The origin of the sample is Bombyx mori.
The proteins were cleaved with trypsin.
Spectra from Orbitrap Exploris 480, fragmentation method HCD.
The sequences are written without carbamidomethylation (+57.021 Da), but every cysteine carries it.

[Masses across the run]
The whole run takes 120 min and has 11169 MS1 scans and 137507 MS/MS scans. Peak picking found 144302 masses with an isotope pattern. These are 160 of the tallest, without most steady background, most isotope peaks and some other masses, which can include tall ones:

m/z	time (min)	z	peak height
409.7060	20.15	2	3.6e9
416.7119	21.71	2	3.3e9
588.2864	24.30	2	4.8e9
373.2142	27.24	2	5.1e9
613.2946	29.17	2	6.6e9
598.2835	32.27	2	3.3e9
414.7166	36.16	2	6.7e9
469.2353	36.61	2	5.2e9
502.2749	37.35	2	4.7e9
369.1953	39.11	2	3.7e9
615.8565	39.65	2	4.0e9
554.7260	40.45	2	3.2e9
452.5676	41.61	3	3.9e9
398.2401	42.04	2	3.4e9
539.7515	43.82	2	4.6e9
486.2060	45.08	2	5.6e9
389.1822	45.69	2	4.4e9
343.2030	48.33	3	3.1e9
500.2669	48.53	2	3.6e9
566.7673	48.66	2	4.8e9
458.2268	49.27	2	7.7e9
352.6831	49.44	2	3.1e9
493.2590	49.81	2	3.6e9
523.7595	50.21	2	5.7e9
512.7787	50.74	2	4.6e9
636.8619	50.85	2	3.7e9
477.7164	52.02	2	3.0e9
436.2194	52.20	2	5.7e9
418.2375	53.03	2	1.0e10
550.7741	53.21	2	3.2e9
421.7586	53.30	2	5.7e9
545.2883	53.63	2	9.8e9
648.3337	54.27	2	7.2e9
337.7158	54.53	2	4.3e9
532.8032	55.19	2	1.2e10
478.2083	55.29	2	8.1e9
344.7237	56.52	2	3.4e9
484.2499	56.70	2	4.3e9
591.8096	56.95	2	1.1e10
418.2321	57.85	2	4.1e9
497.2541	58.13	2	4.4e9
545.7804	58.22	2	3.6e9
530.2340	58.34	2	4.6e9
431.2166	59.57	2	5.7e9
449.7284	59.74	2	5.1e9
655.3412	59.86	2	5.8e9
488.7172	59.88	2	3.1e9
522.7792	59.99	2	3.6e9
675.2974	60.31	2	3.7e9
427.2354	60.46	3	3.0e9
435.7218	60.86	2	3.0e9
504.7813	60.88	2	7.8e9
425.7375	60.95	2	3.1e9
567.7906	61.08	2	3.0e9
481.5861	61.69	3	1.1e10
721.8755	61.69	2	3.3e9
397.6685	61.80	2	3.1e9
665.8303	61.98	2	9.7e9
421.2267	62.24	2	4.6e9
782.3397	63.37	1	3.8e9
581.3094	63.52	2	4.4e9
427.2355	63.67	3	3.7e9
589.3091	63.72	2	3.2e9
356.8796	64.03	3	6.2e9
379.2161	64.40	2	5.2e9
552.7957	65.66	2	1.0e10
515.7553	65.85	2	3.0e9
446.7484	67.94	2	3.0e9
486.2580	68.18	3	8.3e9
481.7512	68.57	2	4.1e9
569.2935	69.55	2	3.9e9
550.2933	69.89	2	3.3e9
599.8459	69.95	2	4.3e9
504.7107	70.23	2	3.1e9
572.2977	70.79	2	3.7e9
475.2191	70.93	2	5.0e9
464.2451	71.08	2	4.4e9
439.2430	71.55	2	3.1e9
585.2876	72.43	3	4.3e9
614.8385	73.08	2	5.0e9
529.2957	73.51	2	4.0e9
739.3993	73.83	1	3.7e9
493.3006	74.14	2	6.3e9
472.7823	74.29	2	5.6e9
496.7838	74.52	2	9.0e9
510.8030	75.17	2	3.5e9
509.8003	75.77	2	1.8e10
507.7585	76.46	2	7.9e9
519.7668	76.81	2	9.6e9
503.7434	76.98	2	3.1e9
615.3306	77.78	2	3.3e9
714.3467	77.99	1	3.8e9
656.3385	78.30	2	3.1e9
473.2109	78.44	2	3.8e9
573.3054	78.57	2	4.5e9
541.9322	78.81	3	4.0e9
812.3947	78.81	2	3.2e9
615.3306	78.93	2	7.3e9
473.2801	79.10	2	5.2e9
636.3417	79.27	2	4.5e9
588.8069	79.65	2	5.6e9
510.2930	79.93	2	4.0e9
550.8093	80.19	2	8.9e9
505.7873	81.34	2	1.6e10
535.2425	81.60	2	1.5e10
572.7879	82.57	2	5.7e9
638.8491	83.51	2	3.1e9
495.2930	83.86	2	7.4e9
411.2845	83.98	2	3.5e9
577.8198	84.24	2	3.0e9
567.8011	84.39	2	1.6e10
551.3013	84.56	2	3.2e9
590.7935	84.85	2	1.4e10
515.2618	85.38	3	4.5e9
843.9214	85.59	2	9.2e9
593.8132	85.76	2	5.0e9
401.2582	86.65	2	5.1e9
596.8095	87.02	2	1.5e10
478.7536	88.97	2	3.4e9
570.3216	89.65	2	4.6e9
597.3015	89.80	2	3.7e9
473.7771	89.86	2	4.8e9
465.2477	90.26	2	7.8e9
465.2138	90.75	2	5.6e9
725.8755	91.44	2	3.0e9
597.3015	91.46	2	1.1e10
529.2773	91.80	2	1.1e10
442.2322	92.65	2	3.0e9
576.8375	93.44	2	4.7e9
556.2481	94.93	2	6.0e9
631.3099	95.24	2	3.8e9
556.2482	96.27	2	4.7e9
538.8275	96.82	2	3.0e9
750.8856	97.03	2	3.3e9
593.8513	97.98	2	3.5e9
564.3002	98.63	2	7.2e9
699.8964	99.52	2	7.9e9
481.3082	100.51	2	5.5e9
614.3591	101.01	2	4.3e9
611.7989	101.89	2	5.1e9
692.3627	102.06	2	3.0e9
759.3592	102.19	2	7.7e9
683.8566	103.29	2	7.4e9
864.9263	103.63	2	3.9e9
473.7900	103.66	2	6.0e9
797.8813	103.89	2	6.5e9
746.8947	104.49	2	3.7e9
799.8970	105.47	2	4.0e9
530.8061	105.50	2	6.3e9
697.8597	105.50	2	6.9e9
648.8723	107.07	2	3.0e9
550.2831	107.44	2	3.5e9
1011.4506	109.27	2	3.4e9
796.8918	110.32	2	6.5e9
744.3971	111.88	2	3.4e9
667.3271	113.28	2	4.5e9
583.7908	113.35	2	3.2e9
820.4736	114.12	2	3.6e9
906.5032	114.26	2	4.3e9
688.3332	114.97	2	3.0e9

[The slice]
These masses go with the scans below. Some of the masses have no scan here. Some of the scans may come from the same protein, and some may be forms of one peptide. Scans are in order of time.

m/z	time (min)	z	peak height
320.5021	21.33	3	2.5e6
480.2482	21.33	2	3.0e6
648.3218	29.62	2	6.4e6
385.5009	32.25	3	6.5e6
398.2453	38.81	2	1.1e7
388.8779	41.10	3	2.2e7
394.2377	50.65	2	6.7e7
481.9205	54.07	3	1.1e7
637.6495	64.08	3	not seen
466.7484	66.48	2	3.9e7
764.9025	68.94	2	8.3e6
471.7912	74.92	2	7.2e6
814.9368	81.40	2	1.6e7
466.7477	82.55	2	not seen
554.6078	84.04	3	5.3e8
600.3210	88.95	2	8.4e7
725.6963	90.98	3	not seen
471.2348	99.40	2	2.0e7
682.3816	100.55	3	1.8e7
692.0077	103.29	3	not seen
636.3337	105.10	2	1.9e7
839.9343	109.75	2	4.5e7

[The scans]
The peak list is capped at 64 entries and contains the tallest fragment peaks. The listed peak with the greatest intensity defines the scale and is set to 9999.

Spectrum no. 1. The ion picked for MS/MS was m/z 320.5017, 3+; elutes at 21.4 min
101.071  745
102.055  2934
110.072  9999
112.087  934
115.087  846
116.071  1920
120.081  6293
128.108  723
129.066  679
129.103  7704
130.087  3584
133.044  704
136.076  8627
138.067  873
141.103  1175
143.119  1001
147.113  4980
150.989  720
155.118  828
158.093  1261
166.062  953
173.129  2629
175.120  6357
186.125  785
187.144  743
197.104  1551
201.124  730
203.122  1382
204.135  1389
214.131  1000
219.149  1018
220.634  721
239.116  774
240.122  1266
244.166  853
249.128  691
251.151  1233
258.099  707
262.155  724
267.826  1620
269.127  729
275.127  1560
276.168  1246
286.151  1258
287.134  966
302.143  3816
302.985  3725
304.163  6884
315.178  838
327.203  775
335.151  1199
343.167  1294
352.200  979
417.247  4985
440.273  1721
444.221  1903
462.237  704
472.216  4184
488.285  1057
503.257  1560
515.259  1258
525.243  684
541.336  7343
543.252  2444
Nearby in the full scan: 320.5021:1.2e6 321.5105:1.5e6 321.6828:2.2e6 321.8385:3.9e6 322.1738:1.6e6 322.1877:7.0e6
Best candidate: GREEALER
Reliability: almost certain, 99%
From: Phosphatidylinositol-3-phosphatase SAC1 (A0A8R2R6M3)
Interpreted peaks: 175.120 -> y1; 304.163 -> y2; 417.247 -> y3; 488.285 -> y4; 214.131 -> b2; 472.216 -> b4; 543.252 -> b5; 158.093 -> y1-NH3; 286.151 -> y2-H2O; 287.134 -> y2-NH3; 197.104 -> b2-NH3; 525.243 -> b5-H2O; 315.178 -> a3; 444.221 -> a4; 515.259 -> a5; 102.055 -> imm E; 112.087 -> imm R-NH3

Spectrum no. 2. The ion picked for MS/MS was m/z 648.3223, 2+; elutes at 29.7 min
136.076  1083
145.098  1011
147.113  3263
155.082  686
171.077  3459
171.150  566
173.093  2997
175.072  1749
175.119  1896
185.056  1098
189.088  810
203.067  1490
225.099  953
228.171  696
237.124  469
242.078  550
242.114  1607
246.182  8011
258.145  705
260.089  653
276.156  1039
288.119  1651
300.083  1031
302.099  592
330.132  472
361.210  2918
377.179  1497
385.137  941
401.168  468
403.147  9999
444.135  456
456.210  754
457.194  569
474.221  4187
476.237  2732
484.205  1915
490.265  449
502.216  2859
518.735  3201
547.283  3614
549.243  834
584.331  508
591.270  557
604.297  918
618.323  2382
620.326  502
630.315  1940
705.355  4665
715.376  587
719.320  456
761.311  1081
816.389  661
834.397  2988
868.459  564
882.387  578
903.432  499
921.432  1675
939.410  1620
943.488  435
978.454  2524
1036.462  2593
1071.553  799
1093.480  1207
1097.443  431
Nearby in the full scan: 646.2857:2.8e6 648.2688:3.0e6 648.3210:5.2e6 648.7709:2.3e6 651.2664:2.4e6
Best candidate: SHQEVPNTEVR
Reliability: highly likely, 90%
From: Nucleoporin Nup159/Nup146 N-terminal domain-containing protein (A0A8R1WKP7)
Interpreted peaks: 175.119 -> y1; 618.323 -> y5; 715.376 -> y6; 943.488 -> y8; 1071.553 -> y9; 225.099 -> b2
Apparently also in the isolation window: DSDGSESAGLSDR (2+, m/z 648.27): 203.067 -> b2; 377.179 -> y3; 490.265 -> y4; 547.283 -> y5; 705.355 -> y7; 834.397 -> y8; 921.432 -> y9; 978.454 -> y10; 1093.480 -> y11

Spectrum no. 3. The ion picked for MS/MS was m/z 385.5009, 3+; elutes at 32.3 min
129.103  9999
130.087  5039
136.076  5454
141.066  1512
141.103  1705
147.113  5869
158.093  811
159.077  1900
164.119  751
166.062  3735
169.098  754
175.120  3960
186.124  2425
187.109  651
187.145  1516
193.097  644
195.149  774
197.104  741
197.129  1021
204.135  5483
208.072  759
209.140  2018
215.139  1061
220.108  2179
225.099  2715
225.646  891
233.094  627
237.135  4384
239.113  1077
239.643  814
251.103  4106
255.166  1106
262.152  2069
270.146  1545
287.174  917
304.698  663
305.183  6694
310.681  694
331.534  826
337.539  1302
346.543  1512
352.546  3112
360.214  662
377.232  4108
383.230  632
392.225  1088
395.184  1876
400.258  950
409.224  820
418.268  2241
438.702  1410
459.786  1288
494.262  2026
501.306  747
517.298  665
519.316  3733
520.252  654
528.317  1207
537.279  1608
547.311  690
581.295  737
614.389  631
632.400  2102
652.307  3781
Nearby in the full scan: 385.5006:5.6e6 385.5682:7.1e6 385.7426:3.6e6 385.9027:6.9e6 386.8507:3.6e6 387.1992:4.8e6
Best candidate: DYSHDQFSR
Reliability: almost certain, 99%
From: Phosphatidylinositol-3-phosphatase SAC1 (A0A8R2R6M3)
Interpreted peaks: 175.120 -> y1; 262.152 -> y2; 409.224 -> y3; 537.279 -> y4; 652.307 -> y5; 395.184 -> y6++; 438.702 -> y7++; 158.093 -> y1-NH3; 520.252 -> y4-NH3; 251.103 -> a2; 136.076 -> imm Y

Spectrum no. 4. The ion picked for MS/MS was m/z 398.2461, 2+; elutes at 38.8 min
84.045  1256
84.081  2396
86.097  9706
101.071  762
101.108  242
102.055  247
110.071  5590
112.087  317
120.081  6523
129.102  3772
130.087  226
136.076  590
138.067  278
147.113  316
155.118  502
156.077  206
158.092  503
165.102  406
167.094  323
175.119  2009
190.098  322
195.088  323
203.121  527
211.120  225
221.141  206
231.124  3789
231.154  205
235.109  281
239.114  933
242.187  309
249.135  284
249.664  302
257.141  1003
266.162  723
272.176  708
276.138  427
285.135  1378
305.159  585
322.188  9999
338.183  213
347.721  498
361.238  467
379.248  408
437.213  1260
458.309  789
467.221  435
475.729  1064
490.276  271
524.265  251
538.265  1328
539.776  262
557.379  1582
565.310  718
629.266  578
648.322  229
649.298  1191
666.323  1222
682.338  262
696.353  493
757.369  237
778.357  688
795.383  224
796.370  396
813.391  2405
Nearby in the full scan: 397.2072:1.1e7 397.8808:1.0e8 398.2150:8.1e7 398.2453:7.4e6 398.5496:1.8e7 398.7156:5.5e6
Best candidate: unidentified
Part of the spectrum fits: LKHFQTDFR (3+, m/z 397.88): 175.119 -> y1; 242.187 -> b2; 322.188 -> y2; 379.248 -> b3; 437.213 -> y3; 538.265 -> y4; 666.323 -> y5; 813.391 -> y6

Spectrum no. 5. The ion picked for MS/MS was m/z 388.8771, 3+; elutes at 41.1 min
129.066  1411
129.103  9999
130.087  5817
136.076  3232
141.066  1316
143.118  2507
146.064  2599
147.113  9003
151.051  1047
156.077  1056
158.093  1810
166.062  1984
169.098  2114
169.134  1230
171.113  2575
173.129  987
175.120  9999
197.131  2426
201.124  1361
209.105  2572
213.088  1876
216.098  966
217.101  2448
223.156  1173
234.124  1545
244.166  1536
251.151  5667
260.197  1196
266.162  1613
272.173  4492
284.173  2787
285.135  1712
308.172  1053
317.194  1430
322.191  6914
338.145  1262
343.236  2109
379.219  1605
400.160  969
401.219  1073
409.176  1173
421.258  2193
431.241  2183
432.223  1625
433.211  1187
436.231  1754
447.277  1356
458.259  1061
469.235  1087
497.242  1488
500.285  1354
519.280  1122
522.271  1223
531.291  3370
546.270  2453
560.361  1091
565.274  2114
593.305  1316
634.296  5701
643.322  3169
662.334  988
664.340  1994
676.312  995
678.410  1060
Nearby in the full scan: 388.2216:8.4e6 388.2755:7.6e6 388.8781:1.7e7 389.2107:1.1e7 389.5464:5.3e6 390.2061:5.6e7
Best candidate: LHAVTPDFHK
Reliability: almost certain, 99%
From: Phosphatidylinositol-3-phosphatase SAC1 (A0A8R2R6M3)
Interpreted peaks: 147.113 -> y1; 284.173 -> y2; 431.241 -> y3; 546.270 -> y4; 643.322 -> y5; 251.151 -> b2; 322.191 -> b3; 421.258 -> b4; 129.103 -> y1-H2O; 130.087 -> y1-NH3; 266.162 -> y2-H2O; 432.223 -> b8-H2O++; 223.156 -> a2; 308.172 -> int HAV; 400.160 -> int DFH

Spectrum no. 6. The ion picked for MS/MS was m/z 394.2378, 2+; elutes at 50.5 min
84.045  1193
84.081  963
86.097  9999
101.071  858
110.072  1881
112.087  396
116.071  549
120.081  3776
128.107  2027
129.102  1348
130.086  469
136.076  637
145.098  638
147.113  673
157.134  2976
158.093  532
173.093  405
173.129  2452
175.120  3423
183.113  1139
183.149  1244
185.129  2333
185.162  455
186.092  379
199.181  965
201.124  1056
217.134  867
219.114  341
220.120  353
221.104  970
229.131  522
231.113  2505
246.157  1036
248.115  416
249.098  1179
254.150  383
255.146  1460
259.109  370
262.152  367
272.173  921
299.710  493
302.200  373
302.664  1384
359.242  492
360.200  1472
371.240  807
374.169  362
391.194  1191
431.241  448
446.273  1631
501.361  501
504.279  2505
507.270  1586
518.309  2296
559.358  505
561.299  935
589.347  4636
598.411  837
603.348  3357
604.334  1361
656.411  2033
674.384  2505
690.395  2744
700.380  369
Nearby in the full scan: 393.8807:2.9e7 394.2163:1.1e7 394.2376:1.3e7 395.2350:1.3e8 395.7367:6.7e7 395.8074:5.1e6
Best candidate: LAVLTDR
Reliability: almost certain, 98%
From: Phosphatidylinositol-3-phosphatase SAC1 (A0A8R2R6M3)
Interpreted peaks: 175.120 -> y1; 391.194 -> y3; 504.279 -> y4; 603.348 -> y5; 674.384 -> y6; 185.129 -> b2; 158.093 -> y1-NH3; 374.169 -> y3-NH3; 157.134 -> a2; 86.097 -> imm L/I; 112.087 -> imm R-NH3

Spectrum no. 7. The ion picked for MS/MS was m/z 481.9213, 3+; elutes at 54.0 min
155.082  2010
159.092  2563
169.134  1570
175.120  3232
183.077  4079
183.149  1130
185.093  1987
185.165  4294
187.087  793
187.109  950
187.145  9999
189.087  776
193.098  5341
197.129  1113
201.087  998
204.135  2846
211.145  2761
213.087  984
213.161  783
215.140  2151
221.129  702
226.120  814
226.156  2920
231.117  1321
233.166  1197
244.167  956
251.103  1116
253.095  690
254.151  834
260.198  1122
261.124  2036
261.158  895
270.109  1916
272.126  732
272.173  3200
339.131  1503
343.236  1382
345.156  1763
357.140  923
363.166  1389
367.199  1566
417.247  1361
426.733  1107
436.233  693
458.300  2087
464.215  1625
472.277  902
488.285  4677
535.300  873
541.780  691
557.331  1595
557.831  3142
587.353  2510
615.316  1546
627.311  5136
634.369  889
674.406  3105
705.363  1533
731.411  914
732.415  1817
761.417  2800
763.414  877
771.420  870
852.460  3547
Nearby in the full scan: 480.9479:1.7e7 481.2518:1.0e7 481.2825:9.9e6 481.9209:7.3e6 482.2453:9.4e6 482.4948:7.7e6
Best candidate: TLFTEPKPEEPR
Reliability: almost certain, 99%
From: Nucleoporin Nup159/Nup146 N-terminal domain-containing protein (A0A8R1WKP7)
Interpreted peaks: 175.120 -> y1; 272.173 -> y2; 627.311 -> y5; 852.460 -> y7; 426.733 -> y7++; 541.780 -> y9++; 615.316 -> y10++; 215.140 -> b2; 197.129 -> b2-H2O; 187.145 -> a2

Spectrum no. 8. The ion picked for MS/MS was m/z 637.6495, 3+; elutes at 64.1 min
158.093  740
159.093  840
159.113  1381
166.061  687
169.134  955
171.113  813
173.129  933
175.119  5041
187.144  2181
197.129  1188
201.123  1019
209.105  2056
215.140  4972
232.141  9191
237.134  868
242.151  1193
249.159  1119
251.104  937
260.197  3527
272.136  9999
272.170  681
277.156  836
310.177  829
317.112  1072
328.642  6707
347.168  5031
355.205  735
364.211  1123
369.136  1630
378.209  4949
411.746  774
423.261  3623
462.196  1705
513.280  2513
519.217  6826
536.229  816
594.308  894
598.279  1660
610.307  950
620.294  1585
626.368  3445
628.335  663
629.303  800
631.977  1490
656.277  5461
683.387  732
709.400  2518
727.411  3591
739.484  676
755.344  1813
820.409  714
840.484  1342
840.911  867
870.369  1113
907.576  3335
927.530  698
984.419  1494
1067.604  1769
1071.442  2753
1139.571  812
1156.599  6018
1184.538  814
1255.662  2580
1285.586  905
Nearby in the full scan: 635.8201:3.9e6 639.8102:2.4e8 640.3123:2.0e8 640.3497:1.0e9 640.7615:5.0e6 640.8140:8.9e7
Best candidate: no confident match

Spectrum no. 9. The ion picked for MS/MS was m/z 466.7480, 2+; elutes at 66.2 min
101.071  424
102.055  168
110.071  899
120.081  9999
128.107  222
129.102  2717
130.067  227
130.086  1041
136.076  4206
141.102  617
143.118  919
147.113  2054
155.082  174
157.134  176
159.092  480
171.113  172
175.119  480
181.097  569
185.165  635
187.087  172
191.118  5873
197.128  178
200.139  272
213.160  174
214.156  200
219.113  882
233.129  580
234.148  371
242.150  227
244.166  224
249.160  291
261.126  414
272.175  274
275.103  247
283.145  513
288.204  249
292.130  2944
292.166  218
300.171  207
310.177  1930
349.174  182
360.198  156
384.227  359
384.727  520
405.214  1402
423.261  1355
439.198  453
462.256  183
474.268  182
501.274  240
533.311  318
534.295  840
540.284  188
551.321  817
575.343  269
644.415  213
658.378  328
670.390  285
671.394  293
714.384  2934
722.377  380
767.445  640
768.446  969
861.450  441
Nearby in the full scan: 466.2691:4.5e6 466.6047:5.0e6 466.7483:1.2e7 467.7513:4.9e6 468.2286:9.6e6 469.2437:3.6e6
Best candidate: AFYVAAYK
Reliability: highly likely, 85%
From: DNA-dependent protein kinase catalytic subunit CC3 domain-containing protein (A0A8R2M6C8)
Interpreted peaks: 147.113 -> y1; 310.177 -> y2; 551.321 -> y5; 714.384 -> y6; 861.450 -> y7; 219.113 -> b2; 129.102 -> y1-H2O; 130.086 -> y1-NH3; 292.166 -> y2-H2O; 534.295 -> y5-NH3; 191.118 -> a2; 143.118 -> int VA-CO; 171.113 -> int VA; 242.150 -> int VAA; 405.214 -> int YVAA; 120.081 -> imm F; 136.076 -> imm Y

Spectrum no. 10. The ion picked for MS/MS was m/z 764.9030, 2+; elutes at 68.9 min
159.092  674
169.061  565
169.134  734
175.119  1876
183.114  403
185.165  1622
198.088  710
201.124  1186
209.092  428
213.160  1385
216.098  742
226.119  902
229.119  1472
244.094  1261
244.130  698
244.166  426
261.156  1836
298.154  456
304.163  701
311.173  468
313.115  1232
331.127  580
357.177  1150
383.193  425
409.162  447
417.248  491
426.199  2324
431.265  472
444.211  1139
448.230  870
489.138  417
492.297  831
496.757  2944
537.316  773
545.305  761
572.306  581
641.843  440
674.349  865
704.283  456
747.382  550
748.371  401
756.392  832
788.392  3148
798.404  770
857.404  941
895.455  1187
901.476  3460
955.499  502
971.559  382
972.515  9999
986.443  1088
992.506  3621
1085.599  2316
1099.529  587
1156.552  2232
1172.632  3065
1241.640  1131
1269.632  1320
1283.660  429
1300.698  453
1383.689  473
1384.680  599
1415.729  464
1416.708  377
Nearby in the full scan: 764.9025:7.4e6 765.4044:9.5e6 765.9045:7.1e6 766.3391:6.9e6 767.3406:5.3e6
Best candidate: IDQSIALNEQIER
Reliability: almost certain, 99%
From: BTB domain-containing protein (A0A8R1WIH5)
Interpreted peaks: 175.119 -> y1; 304.163 -> y2; 417.248 -> y3; 545.305 -> y4; 674.349 -> y5; 788.392 -> y6; 901.476 -> y7; 972.515 -> y8; 1085.599 -> y9; 1172.632 -> y10; 1300.698 -> y11; 1415.729 -> y12; 229.119 -> b2; 357.177 -> b3; 444.211 -> b4; 1283.660 -> y11-NH3; 641.843 -> y11-H2O++; 426.199 -> b4-H2O; 201.124 -> a2; 756.392 -> prec-NH3++; 198.088 -> int QS-H2O; 216.098 -> int QS; 244.094 -> int DQ; 313.115 -> int DQS-H2O; 331.127 -> int DQS
Apparently also in the isolation window: EVDRLEDELGINK (2+, m/z 765.39): 261.156 -> y2; 431.265 -> y4; 857.404 -> b7; 986.443 -> b8; 1099.529 -> b9; 1156.552 -> b10; 1269.632 -> b11; 1383.689 -> b12

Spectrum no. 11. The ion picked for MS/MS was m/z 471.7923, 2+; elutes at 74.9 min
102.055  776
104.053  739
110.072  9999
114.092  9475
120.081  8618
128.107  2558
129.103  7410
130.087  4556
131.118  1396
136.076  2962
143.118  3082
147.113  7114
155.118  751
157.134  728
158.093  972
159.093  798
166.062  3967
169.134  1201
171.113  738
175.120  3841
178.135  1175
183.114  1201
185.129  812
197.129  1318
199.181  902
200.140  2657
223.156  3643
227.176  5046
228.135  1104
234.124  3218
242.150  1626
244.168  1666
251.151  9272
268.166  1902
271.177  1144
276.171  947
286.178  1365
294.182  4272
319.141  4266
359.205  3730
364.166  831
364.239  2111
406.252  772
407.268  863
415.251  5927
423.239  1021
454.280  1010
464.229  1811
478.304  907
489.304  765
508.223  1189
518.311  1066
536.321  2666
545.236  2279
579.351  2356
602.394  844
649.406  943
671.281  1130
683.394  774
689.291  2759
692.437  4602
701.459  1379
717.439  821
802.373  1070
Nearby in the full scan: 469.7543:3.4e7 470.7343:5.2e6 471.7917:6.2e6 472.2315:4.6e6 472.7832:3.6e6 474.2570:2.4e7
Best candidate: LHLTALFK
Reliability: almost certain, 99%
From: Phosphatidylinositol-3-phosphatase SAC1 (A0A8R2R6M3)
Interpreted peaks: 147.113 -> y1; 294.182 -> y2; 407.268 -> y3; 478.304 -> y4; 579.351 -> y5; 692.437 -> y6; 415.251 -> y7++; 251.151 -> b2; 364.239 -> b3; 536.321 -> b5; 649.406 -> b6; 129.103 -> y1-H2O; 130.087 -> y1-NH3; 276.171 -> y2-H2O; 518.311 -> b5-H2O; 223.156 -> a2; 157.134 -> int AL-CO; 185.129 -> int AL; 268.166 -> int LTA-H2O; 286.178 -> int LTA; 423.239 -> int HLTA; 110.072 -> imm H; 120.081 -> imm F

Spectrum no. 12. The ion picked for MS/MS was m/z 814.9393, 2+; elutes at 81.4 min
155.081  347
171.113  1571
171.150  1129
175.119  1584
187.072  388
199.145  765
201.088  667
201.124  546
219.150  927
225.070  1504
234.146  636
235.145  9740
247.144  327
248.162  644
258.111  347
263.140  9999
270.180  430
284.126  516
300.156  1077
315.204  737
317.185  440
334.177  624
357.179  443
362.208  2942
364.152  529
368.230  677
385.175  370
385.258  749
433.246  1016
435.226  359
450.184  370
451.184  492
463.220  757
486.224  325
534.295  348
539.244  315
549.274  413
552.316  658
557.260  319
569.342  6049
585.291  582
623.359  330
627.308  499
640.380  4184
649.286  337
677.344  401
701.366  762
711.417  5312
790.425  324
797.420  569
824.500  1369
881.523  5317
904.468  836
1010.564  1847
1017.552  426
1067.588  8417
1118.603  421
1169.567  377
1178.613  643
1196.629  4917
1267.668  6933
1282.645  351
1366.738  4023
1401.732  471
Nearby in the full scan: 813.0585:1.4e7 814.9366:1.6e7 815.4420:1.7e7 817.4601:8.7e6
Best candidate: YVVAEGEGLAAPSPLR
Reliability: almost certain, 99%
From: Phosphatidylinositol-3-phosphatase SAC1 (A0A8R2R6M3)
Interpreted peaks: 175.119 -> y1; 385.258 -> y3; 569.342 -> y5; 640.380 -> y6; 711.417 -> y7; 824.500 -> y8; 881.523 -> y9; 1010.564 -> y10; 1067.588 -> y11; 534.295 -> y11++; 1196.629 -> y12; 1267.668 -> y13; 1366.738 -> y14; 263.140 -> b2; 362.208 -> b3; 433.246 -> b4; 368.230 -> y3-NH3; 552.316 -> y5-NH3; 623.359 -> y6-NH3; 1178.613 -> y12-H2O; 235.145 -> a2; 171.113 -> int VA; 171.150 -> int VV-CO; 187.072 -> int EG; 199.145 -> int VV; 201.088 -> int AE; 258.111 -> int AEG; 270.180 -> int VVA; 300.156 -> int VAE; 357.179 -> int VAEG
Apparently also in the isolation window: EVPGETINLQTCLR (2+, m/z 815.42): 677.344 -> y5; 790.425 -> y6; 904.468 -> y7; 1017.552 -> y8; 1118.603 -> y9

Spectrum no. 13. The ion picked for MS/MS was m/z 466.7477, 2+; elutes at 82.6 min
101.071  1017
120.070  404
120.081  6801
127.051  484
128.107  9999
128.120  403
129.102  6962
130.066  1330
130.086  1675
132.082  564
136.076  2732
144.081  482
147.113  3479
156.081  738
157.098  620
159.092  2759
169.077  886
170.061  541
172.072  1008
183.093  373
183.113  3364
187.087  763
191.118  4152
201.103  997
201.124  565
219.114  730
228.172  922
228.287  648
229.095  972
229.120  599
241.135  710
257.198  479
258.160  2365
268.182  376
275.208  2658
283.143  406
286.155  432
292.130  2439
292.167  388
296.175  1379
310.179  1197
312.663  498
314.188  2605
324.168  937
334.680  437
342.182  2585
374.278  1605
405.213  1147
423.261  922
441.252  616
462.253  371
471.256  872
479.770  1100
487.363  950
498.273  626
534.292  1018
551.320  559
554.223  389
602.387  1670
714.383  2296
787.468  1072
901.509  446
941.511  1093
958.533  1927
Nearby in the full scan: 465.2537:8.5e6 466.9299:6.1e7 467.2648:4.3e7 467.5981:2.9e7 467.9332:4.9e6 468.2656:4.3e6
Same precursor as scan 9, but 16 min later. Recurring here: scan 9's b2, y1, y2, y5 and y6.
Best candidate: AFYVAAYK
Reliability: more likely than not, 65%
From: DNA-dependent protein kinase catalytic subunit CC3 domain-containing protein (A0A8R2M6C8), if the peptide is right
Interpreted peaks: 147.113 -> y1; 310.179 -> y2; 551.320 -> y5; 714.383 -> y6; 219.114 -> b2; 129.102 -> y1-H2O; 130.086 -> y1-NH3; 292.167 -> y2-H2O; 534.292 -> y5-NH3; 201.103 -> b2-H2O; 191.118 -> a2; 405.213 -> int YVAA; 120.081 -> imm F; 136.076 -> imm Y

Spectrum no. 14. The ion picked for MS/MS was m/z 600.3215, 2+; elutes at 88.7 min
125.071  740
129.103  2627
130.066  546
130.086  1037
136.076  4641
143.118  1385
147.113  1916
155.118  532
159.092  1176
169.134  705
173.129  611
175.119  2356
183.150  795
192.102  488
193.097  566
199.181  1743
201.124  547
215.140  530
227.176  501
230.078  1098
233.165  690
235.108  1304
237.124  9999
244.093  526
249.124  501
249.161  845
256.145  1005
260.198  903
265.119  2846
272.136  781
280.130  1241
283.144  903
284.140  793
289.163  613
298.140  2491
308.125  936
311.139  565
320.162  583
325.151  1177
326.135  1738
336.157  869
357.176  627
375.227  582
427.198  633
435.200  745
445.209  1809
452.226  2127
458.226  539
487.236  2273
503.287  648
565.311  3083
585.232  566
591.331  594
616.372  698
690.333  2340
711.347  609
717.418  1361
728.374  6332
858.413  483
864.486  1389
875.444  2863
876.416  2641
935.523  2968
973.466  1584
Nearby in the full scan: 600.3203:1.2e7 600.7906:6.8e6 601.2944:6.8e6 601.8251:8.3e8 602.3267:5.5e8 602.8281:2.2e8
Best candidate: TYAFTLQDLK
Reliability: almost certain, 99%
From: BTB domain-containing protein (A0A8R1WIH5)
Interpreted peaks: 147.113 -> y1; 260.198 -> y2; 375.227 -> y3; 503.287 -> y4; 616.372 -> y5; 717.418 -> y6; 864.486 -> y7; 935.523 -> y8; 265.119 -> b2; 336.157 -> b3; 129.103 -> y1-H2O; 130.086 -> y1-NH3; 237.124 -> a2; 320.162 -> int AFT; 357.176 -> int LQD; 458.226 -> int TLQD; 136.076 -> imm Y

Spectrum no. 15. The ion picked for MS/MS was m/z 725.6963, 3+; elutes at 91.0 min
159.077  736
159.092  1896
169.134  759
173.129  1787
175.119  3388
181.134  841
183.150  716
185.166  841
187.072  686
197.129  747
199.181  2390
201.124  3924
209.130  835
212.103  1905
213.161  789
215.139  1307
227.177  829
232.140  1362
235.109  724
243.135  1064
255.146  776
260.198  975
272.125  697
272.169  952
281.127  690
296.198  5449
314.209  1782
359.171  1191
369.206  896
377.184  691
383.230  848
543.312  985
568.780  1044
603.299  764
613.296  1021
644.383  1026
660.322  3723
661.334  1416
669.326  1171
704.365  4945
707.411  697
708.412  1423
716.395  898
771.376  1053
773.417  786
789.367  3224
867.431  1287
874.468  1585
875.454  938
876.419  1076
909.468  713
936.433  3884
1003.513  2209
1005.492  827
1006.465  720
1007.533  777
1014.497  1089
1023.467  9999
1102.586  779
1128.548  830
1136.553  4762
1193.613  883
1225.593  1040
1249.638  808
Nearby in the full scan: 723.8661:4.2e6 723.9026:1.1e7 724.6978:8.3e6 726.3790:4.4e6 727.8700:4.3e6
Best candidate: GVDAQGNVANFVETEQIVER
Reliability: highly likely, 90%
From: Phosphatidylinositol-3-phosphatase SAC1 (A0A8R2R6M3)
Interpreted peaks: 175.119 -> y1; 644.383 -> y5; 773.417 -> y6; 874.468 -> y7; 1003.513 -> y8; 1102.586 -> y9; 1249.638 -> y10; 272.125 -> b3
Apparently also in the isolation window: LSILSFEGSFHGR (2+, m/z 725.38): 201.124 -> b2; 232.140 -> y2; 314.209 -> b3; 603.299 -> y5; 660.322 -> y6; 789.367 -> y7; 936.433 -> y8; 1023.467 -> y9; 1136.553 -> y10

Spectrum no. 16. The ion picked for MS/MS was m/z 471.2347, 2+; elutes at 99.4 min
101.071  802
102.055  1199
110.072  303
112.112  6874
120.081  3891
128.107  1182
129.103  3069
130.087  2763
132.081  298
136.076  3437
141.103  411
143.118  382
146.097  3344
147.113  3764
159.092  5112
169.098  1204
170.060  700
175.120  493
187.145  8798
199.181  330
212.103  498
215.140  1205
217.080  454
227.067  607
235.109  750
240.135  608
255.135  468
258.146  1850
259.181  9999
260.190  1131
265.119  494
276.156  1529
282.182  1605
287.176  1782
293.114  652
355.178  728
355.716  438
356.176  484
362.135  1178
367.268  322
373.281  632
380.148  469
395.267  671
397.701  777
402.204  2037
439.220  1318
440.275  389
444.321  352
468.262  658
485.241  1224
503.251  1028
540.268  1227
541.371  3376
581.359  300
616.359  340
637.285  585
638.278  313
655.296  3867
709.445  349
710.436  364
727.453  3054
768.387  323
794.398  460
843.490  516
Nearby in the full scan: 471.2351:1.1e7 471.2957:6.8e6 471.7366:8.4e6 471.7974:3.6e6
Best candidate: unassigned

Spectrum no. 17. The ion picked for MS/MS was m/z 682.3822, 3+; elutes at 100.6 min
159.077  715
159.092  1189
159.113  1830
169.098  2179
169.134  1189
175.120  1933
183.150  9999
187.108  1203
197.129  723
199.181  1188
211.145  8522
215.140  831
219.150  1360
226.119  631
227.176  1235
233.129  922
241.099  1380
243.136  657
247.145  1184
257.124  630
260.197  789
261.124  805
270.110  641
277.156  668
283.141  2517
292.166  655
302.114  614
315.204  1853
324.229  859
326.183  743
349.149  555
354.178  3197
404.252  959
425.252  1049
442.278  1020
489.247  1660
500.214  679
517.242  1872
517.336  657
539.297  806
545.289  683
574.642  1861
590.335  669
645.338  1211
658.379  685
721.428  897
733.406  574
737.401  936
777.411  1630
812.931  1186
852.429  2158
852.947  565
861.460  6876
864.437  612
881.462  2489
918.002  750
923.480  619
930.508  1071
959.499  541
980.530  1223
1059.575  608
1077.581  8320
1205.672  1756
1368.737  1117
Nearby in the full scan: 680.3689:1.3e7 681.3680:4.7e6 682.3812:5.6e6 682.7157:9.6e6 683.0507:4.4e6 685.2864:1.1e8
Best candidate: IPIPANAYKPVCGFLGSIK
Reliability: almost certain, 99%
From: Phosphatidylinositol-3-phosphatase SAC1 (A0A8R2R6M3)
Interpreted peaks: 260.197 -> y2; 404.252 -> y4; 517.336 -> y5; 721.428 -> y7; 881.462 -> y8; 980.530 -> y9; 1077.581 -> y10; 539.297 -> y10++; 1205.672 -> y11; 1368.737 -> y12; 777.411 -> y14++; 812.931 -> y15++; 861.460 -> y16++; 574.642 -> y16+++; 918.002 -> y17++; 211.145 -> b2; 324.229 -> b3; 864.437 -> y8-NH3; 1059.575 -> y10-H2O; 852.947 -> y16-NH3++; 183.150 -> a2; 169.098 -> int PA; 169.134 -> int PV-CO; 197.129 -> int PV; 257.124 -> int ANA; 283.141 -> int PAN; 292.166 -> int YK; 349.149 -> int NAY; 354.178 -> int PANA; 517.242 -> int PANAY; 645.338 -> int PANAYK

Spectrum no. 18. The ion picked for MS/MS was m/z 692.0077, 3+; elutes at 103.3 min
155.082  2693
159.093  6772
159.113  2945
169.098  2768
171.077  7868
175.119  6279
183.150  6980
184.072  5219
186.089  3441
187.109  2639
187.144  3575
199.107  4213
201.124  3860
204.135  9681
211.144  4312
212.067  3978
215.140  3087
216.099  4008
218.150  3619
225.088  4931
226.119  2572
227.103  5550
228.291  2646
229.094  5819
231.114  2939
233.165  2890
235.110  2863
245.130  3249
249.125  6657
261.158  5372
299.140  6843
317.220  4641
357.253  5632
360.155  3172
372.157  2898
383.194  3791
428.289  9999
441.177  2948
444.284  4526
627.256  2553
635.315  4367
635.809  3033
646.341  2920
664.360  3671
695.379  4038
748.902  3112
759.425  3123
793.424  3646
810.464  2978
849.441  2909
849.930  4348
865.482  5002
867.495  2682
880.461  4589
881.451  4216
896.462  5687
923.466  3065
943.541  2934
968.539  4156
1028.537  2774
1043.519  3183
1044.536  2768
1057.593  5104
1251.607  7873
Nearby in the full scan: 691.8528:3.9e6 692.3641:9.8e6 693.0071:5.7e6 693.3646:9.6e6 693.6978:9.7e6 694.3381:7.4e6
Best candidate: NNFSDGFRQDSIDLFLGK as its M+1 isotope
Reliability: about even, 50%
Could also be: NNFSDGFRQ[+0.9840]DSIDLFLGK - less likely, 10%
Either deamidation, or the instrument picked a heavier isotope.
From: Phosphatidylinositol-3-phosphatase SAC1 (A0A8R2R6M3), if the peptide is right
Interpreted peaks (best match): 204.135 -> y2; 317.220 -> y3; 159.113 -> y3++; 849.441 -> y15++; 229.094 -> b2; 187.109 -> y2-NH3; 212.067 -> b2-NH3

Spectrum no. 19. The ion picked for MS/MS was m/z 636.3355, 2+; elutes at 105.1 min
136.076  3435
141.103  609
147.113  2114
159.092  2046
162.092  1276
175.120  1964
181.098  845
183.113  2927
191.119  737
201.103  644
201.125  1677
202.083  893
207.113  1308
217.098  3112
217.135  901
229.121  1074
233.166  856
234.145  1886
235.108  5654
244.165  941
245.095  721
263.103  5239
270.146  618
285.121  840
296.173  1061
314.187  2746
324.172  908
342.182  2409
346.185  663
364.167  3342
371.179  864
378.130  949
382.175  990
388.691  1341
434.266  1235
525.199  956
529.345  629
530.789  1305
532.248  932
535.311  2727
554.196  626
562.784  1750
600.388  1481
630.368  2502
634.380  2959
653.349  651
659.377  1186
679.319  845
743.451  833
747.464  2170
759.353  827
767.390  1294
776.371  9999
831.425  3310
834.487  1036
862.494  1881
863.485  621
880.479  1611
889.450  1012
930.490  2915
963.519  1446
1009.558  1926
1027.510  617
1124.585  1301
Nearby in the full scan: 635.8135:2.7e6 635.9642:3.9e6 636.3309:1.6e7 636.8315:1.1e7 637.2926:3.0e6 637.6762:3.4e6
Best candidate: FDFDIVTSISK
Reliability: highly likely, 90%
From: BTB domain-containing protein (A0A8R1WIH5)
Interpreted peaks: 147.113 -> y1; 234.145 -> y2; 434.266 -> y4; 535.311 -> y5; 634.380 -> y6; 747.464 -> y7; 862.494 -> y8; 1009.558 -> y9; 1124.585 -> y10; 263.103 -> b2; 525.199 -> b4; 245.095 -> b2-H2O; 235.108 -> a2; 382.175 -> a3; 378.130 -> int DFD
Apparently also in the isolation window: FSFLPFGEGNR (2+, m/z 635.81): 175.120 -> y1; 346.185 -> y3; 532.248 -> y5; 679.319 -> y6; 776.371 -> y7; 889.450 -> y8

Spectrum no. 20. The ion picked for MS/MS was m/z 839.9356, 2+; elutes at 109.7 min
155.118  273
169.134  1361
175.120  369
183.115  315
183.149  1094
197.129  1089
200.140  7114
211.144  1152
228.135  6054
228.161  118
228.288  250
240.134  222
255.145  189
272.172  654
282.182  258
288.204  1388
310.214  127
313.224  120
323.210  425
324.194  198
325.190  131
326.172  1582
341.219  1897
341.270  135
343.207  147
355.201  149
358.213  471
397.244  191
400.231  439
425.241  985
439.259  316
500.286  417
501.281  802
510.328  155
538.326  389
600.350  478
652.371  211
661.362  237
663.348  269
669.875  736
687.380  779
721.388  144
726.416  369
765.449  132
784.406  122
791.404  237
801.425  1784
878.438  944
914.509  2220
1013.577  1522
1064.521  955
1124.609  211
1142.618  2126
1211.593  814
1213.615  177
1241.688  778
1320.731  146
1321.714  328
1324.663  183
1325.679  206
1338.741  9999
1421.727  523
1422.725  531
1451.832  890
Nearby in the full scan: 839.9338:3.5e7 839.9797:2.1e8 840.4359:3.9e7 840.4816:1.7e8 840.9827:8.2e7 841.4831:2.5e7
Best candidate: GSIPLFWSQYPDIR
Reliability: highly likely, 90%
From: Phosphatidylinositol-3-phosphatase SAC1 (A0A8R2R6M3)
Interpreted peaks: 175.120 -> y1; 288.204 -> y2; 500.286 -> y4; 663.348 -> y5; 791.404 -> y6; 878.438 -> y7; 1064.521 -> y8; 1211.593 -> y9; 1324.663 -> y10; 1421.727 -> y11; 355.201 -> b4; 801.425 -> b7; 240.134 -> b3-H2O; 1422.725 -> y11 iso1
Apparently also in the isolation window: NILPVEVLNSVTGAPR (2+, m/z 839.98): 228.135 -> b2; 272.172 -> y2; 341.219 -> b3; 343.207 -> y3; 400.231 -> y4; 501.281 -> y5; 600.350 -> y6; 687.380 -> y7; 765.449 -> b7; 914.509 -> y9; 1013.577 -> y10; 1142.618 -> y11; 1241.688 -> y12; 1338.741 -> y13; 1451.832 -> y14

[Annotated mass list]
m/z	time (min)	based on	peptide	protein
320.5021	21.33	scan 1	GREEALER	Phosphatidylinositol-3-phosphatase SAC1 (A0A8R2R6M3)
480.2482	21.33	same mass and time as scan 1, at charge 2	GREEALER	Phosphatidylinositol-3-phosphatase SAC1 (A0A8R2R6M3)
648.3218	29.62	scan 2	SHQEVPNTEVR	Nucleoporin Nup159/Nup146 N-terminal domain-containing protein (A0A8R1WKP7)
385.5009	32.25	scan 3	DYSHDQFSR	Phosphatidylinositol-3-phosphatase SAC1 (A0A8R2R6M3)
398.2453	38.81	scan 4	unknown	-
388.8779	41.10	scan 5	LHAVTPDFHK	Phosphatidylinositol-3-phosphatase SAC1 (A0A8R2R6M3)
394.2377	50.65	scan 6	LAVLTDR	Phosphatidylinositol-3-phosphatase SAC1 (A0A8R2R6M3)
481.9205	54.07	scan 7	TLFTEPKPEEPR	Nucleoporin Nup159/Nup146 N-terminal domain-containing protein (A0A8R1WKP7)
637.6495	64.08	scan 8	unknown	-
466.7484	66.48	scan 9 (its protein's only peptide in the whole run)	AFYVAAYK	DNA-dependent protein kinase catalytic subunit CC3 domain-containing protein (A0A8R2M6C8) (rests on one peptide)
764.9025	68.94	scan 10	IDQSIALNEQIER	BTB domain-containing protein (A0A8R1WIH5)
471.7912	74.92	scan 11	LHLTALFK	Phosphatidylinositol-3-phosphatase SAC1 (A0A8R2R6M3)
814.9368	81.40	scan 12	YVVAEGEGLAAPSPLR	Phosphatidylinositol-3-phosphatase SAC1 (A0A8R2R6M3)
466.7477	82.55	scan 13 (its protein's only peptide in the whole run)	AFYVAAYK (uncertain)	DNA-dependent protein kinase catalytic subunit CC3 domain-containing protein (A0A8R2M6C8), if the peptide is right (rests on one peptide)
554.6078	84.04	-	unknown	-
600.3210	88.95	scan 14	TYAFTLQDLK	BTB domain-containing protein (A0A8R1WIH5)
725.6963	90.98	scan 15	GVDAQGNVANFVETEQIVER	Phosphatidylinositol-3-phosphatase SAC1 (A0A8R2R6M3)
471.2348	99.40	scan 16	unknown	-
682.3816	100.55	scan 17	IPIPANAYKPVCGFLGSIK	Phosphatidylinositol-3-phosphatase SAC1 (A0A8R2R6M3)
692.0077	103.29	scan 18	NNFSDGFRQDSIDLFLGK as its M+1 isotope (only a guess)	Phosphatidylinositol-3-phosphatase SAC1 (A0A8R2R6M3), if the peptide is right
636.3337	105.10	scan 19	FDFDIVTSISK	BTB domain-containing protein (A0A8R1WIH5)
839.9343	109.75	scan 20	GSIPLFWSQYPDIR	Phosphatidylinositol-3-phosphatase SAC1 (A0A8R2R6M3)

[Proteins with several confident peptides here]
- Scans 1, 3, 5, 6, 11, 12, 15, 17 and 20: 9 peptides of Phosphatidylinositol-3-phosphatase SAC1 (A0A8R2R6M3). These scans cover residues 51-69, 150-159, 179-187, 230-249, 261-274, 314-321, 354-360, 407-414 and 500-515 of its 598 residues. Scan 18 may belong here too.
- Scans 2 and 7: 2 peptides of Nucleoporin Nup159/Nup146 N-terminal domain-containing protein (A0A8R1WKP7). These scans cover residues 894-905 and 1056-1066 of its 1826 residues.
- Scans 10, 14 and 19: 3 peptides of BTB domain-containing protein (A0A8R1WIH5). These scans cover residues 151-160, 175-187 and 191-201 of its 361 residues.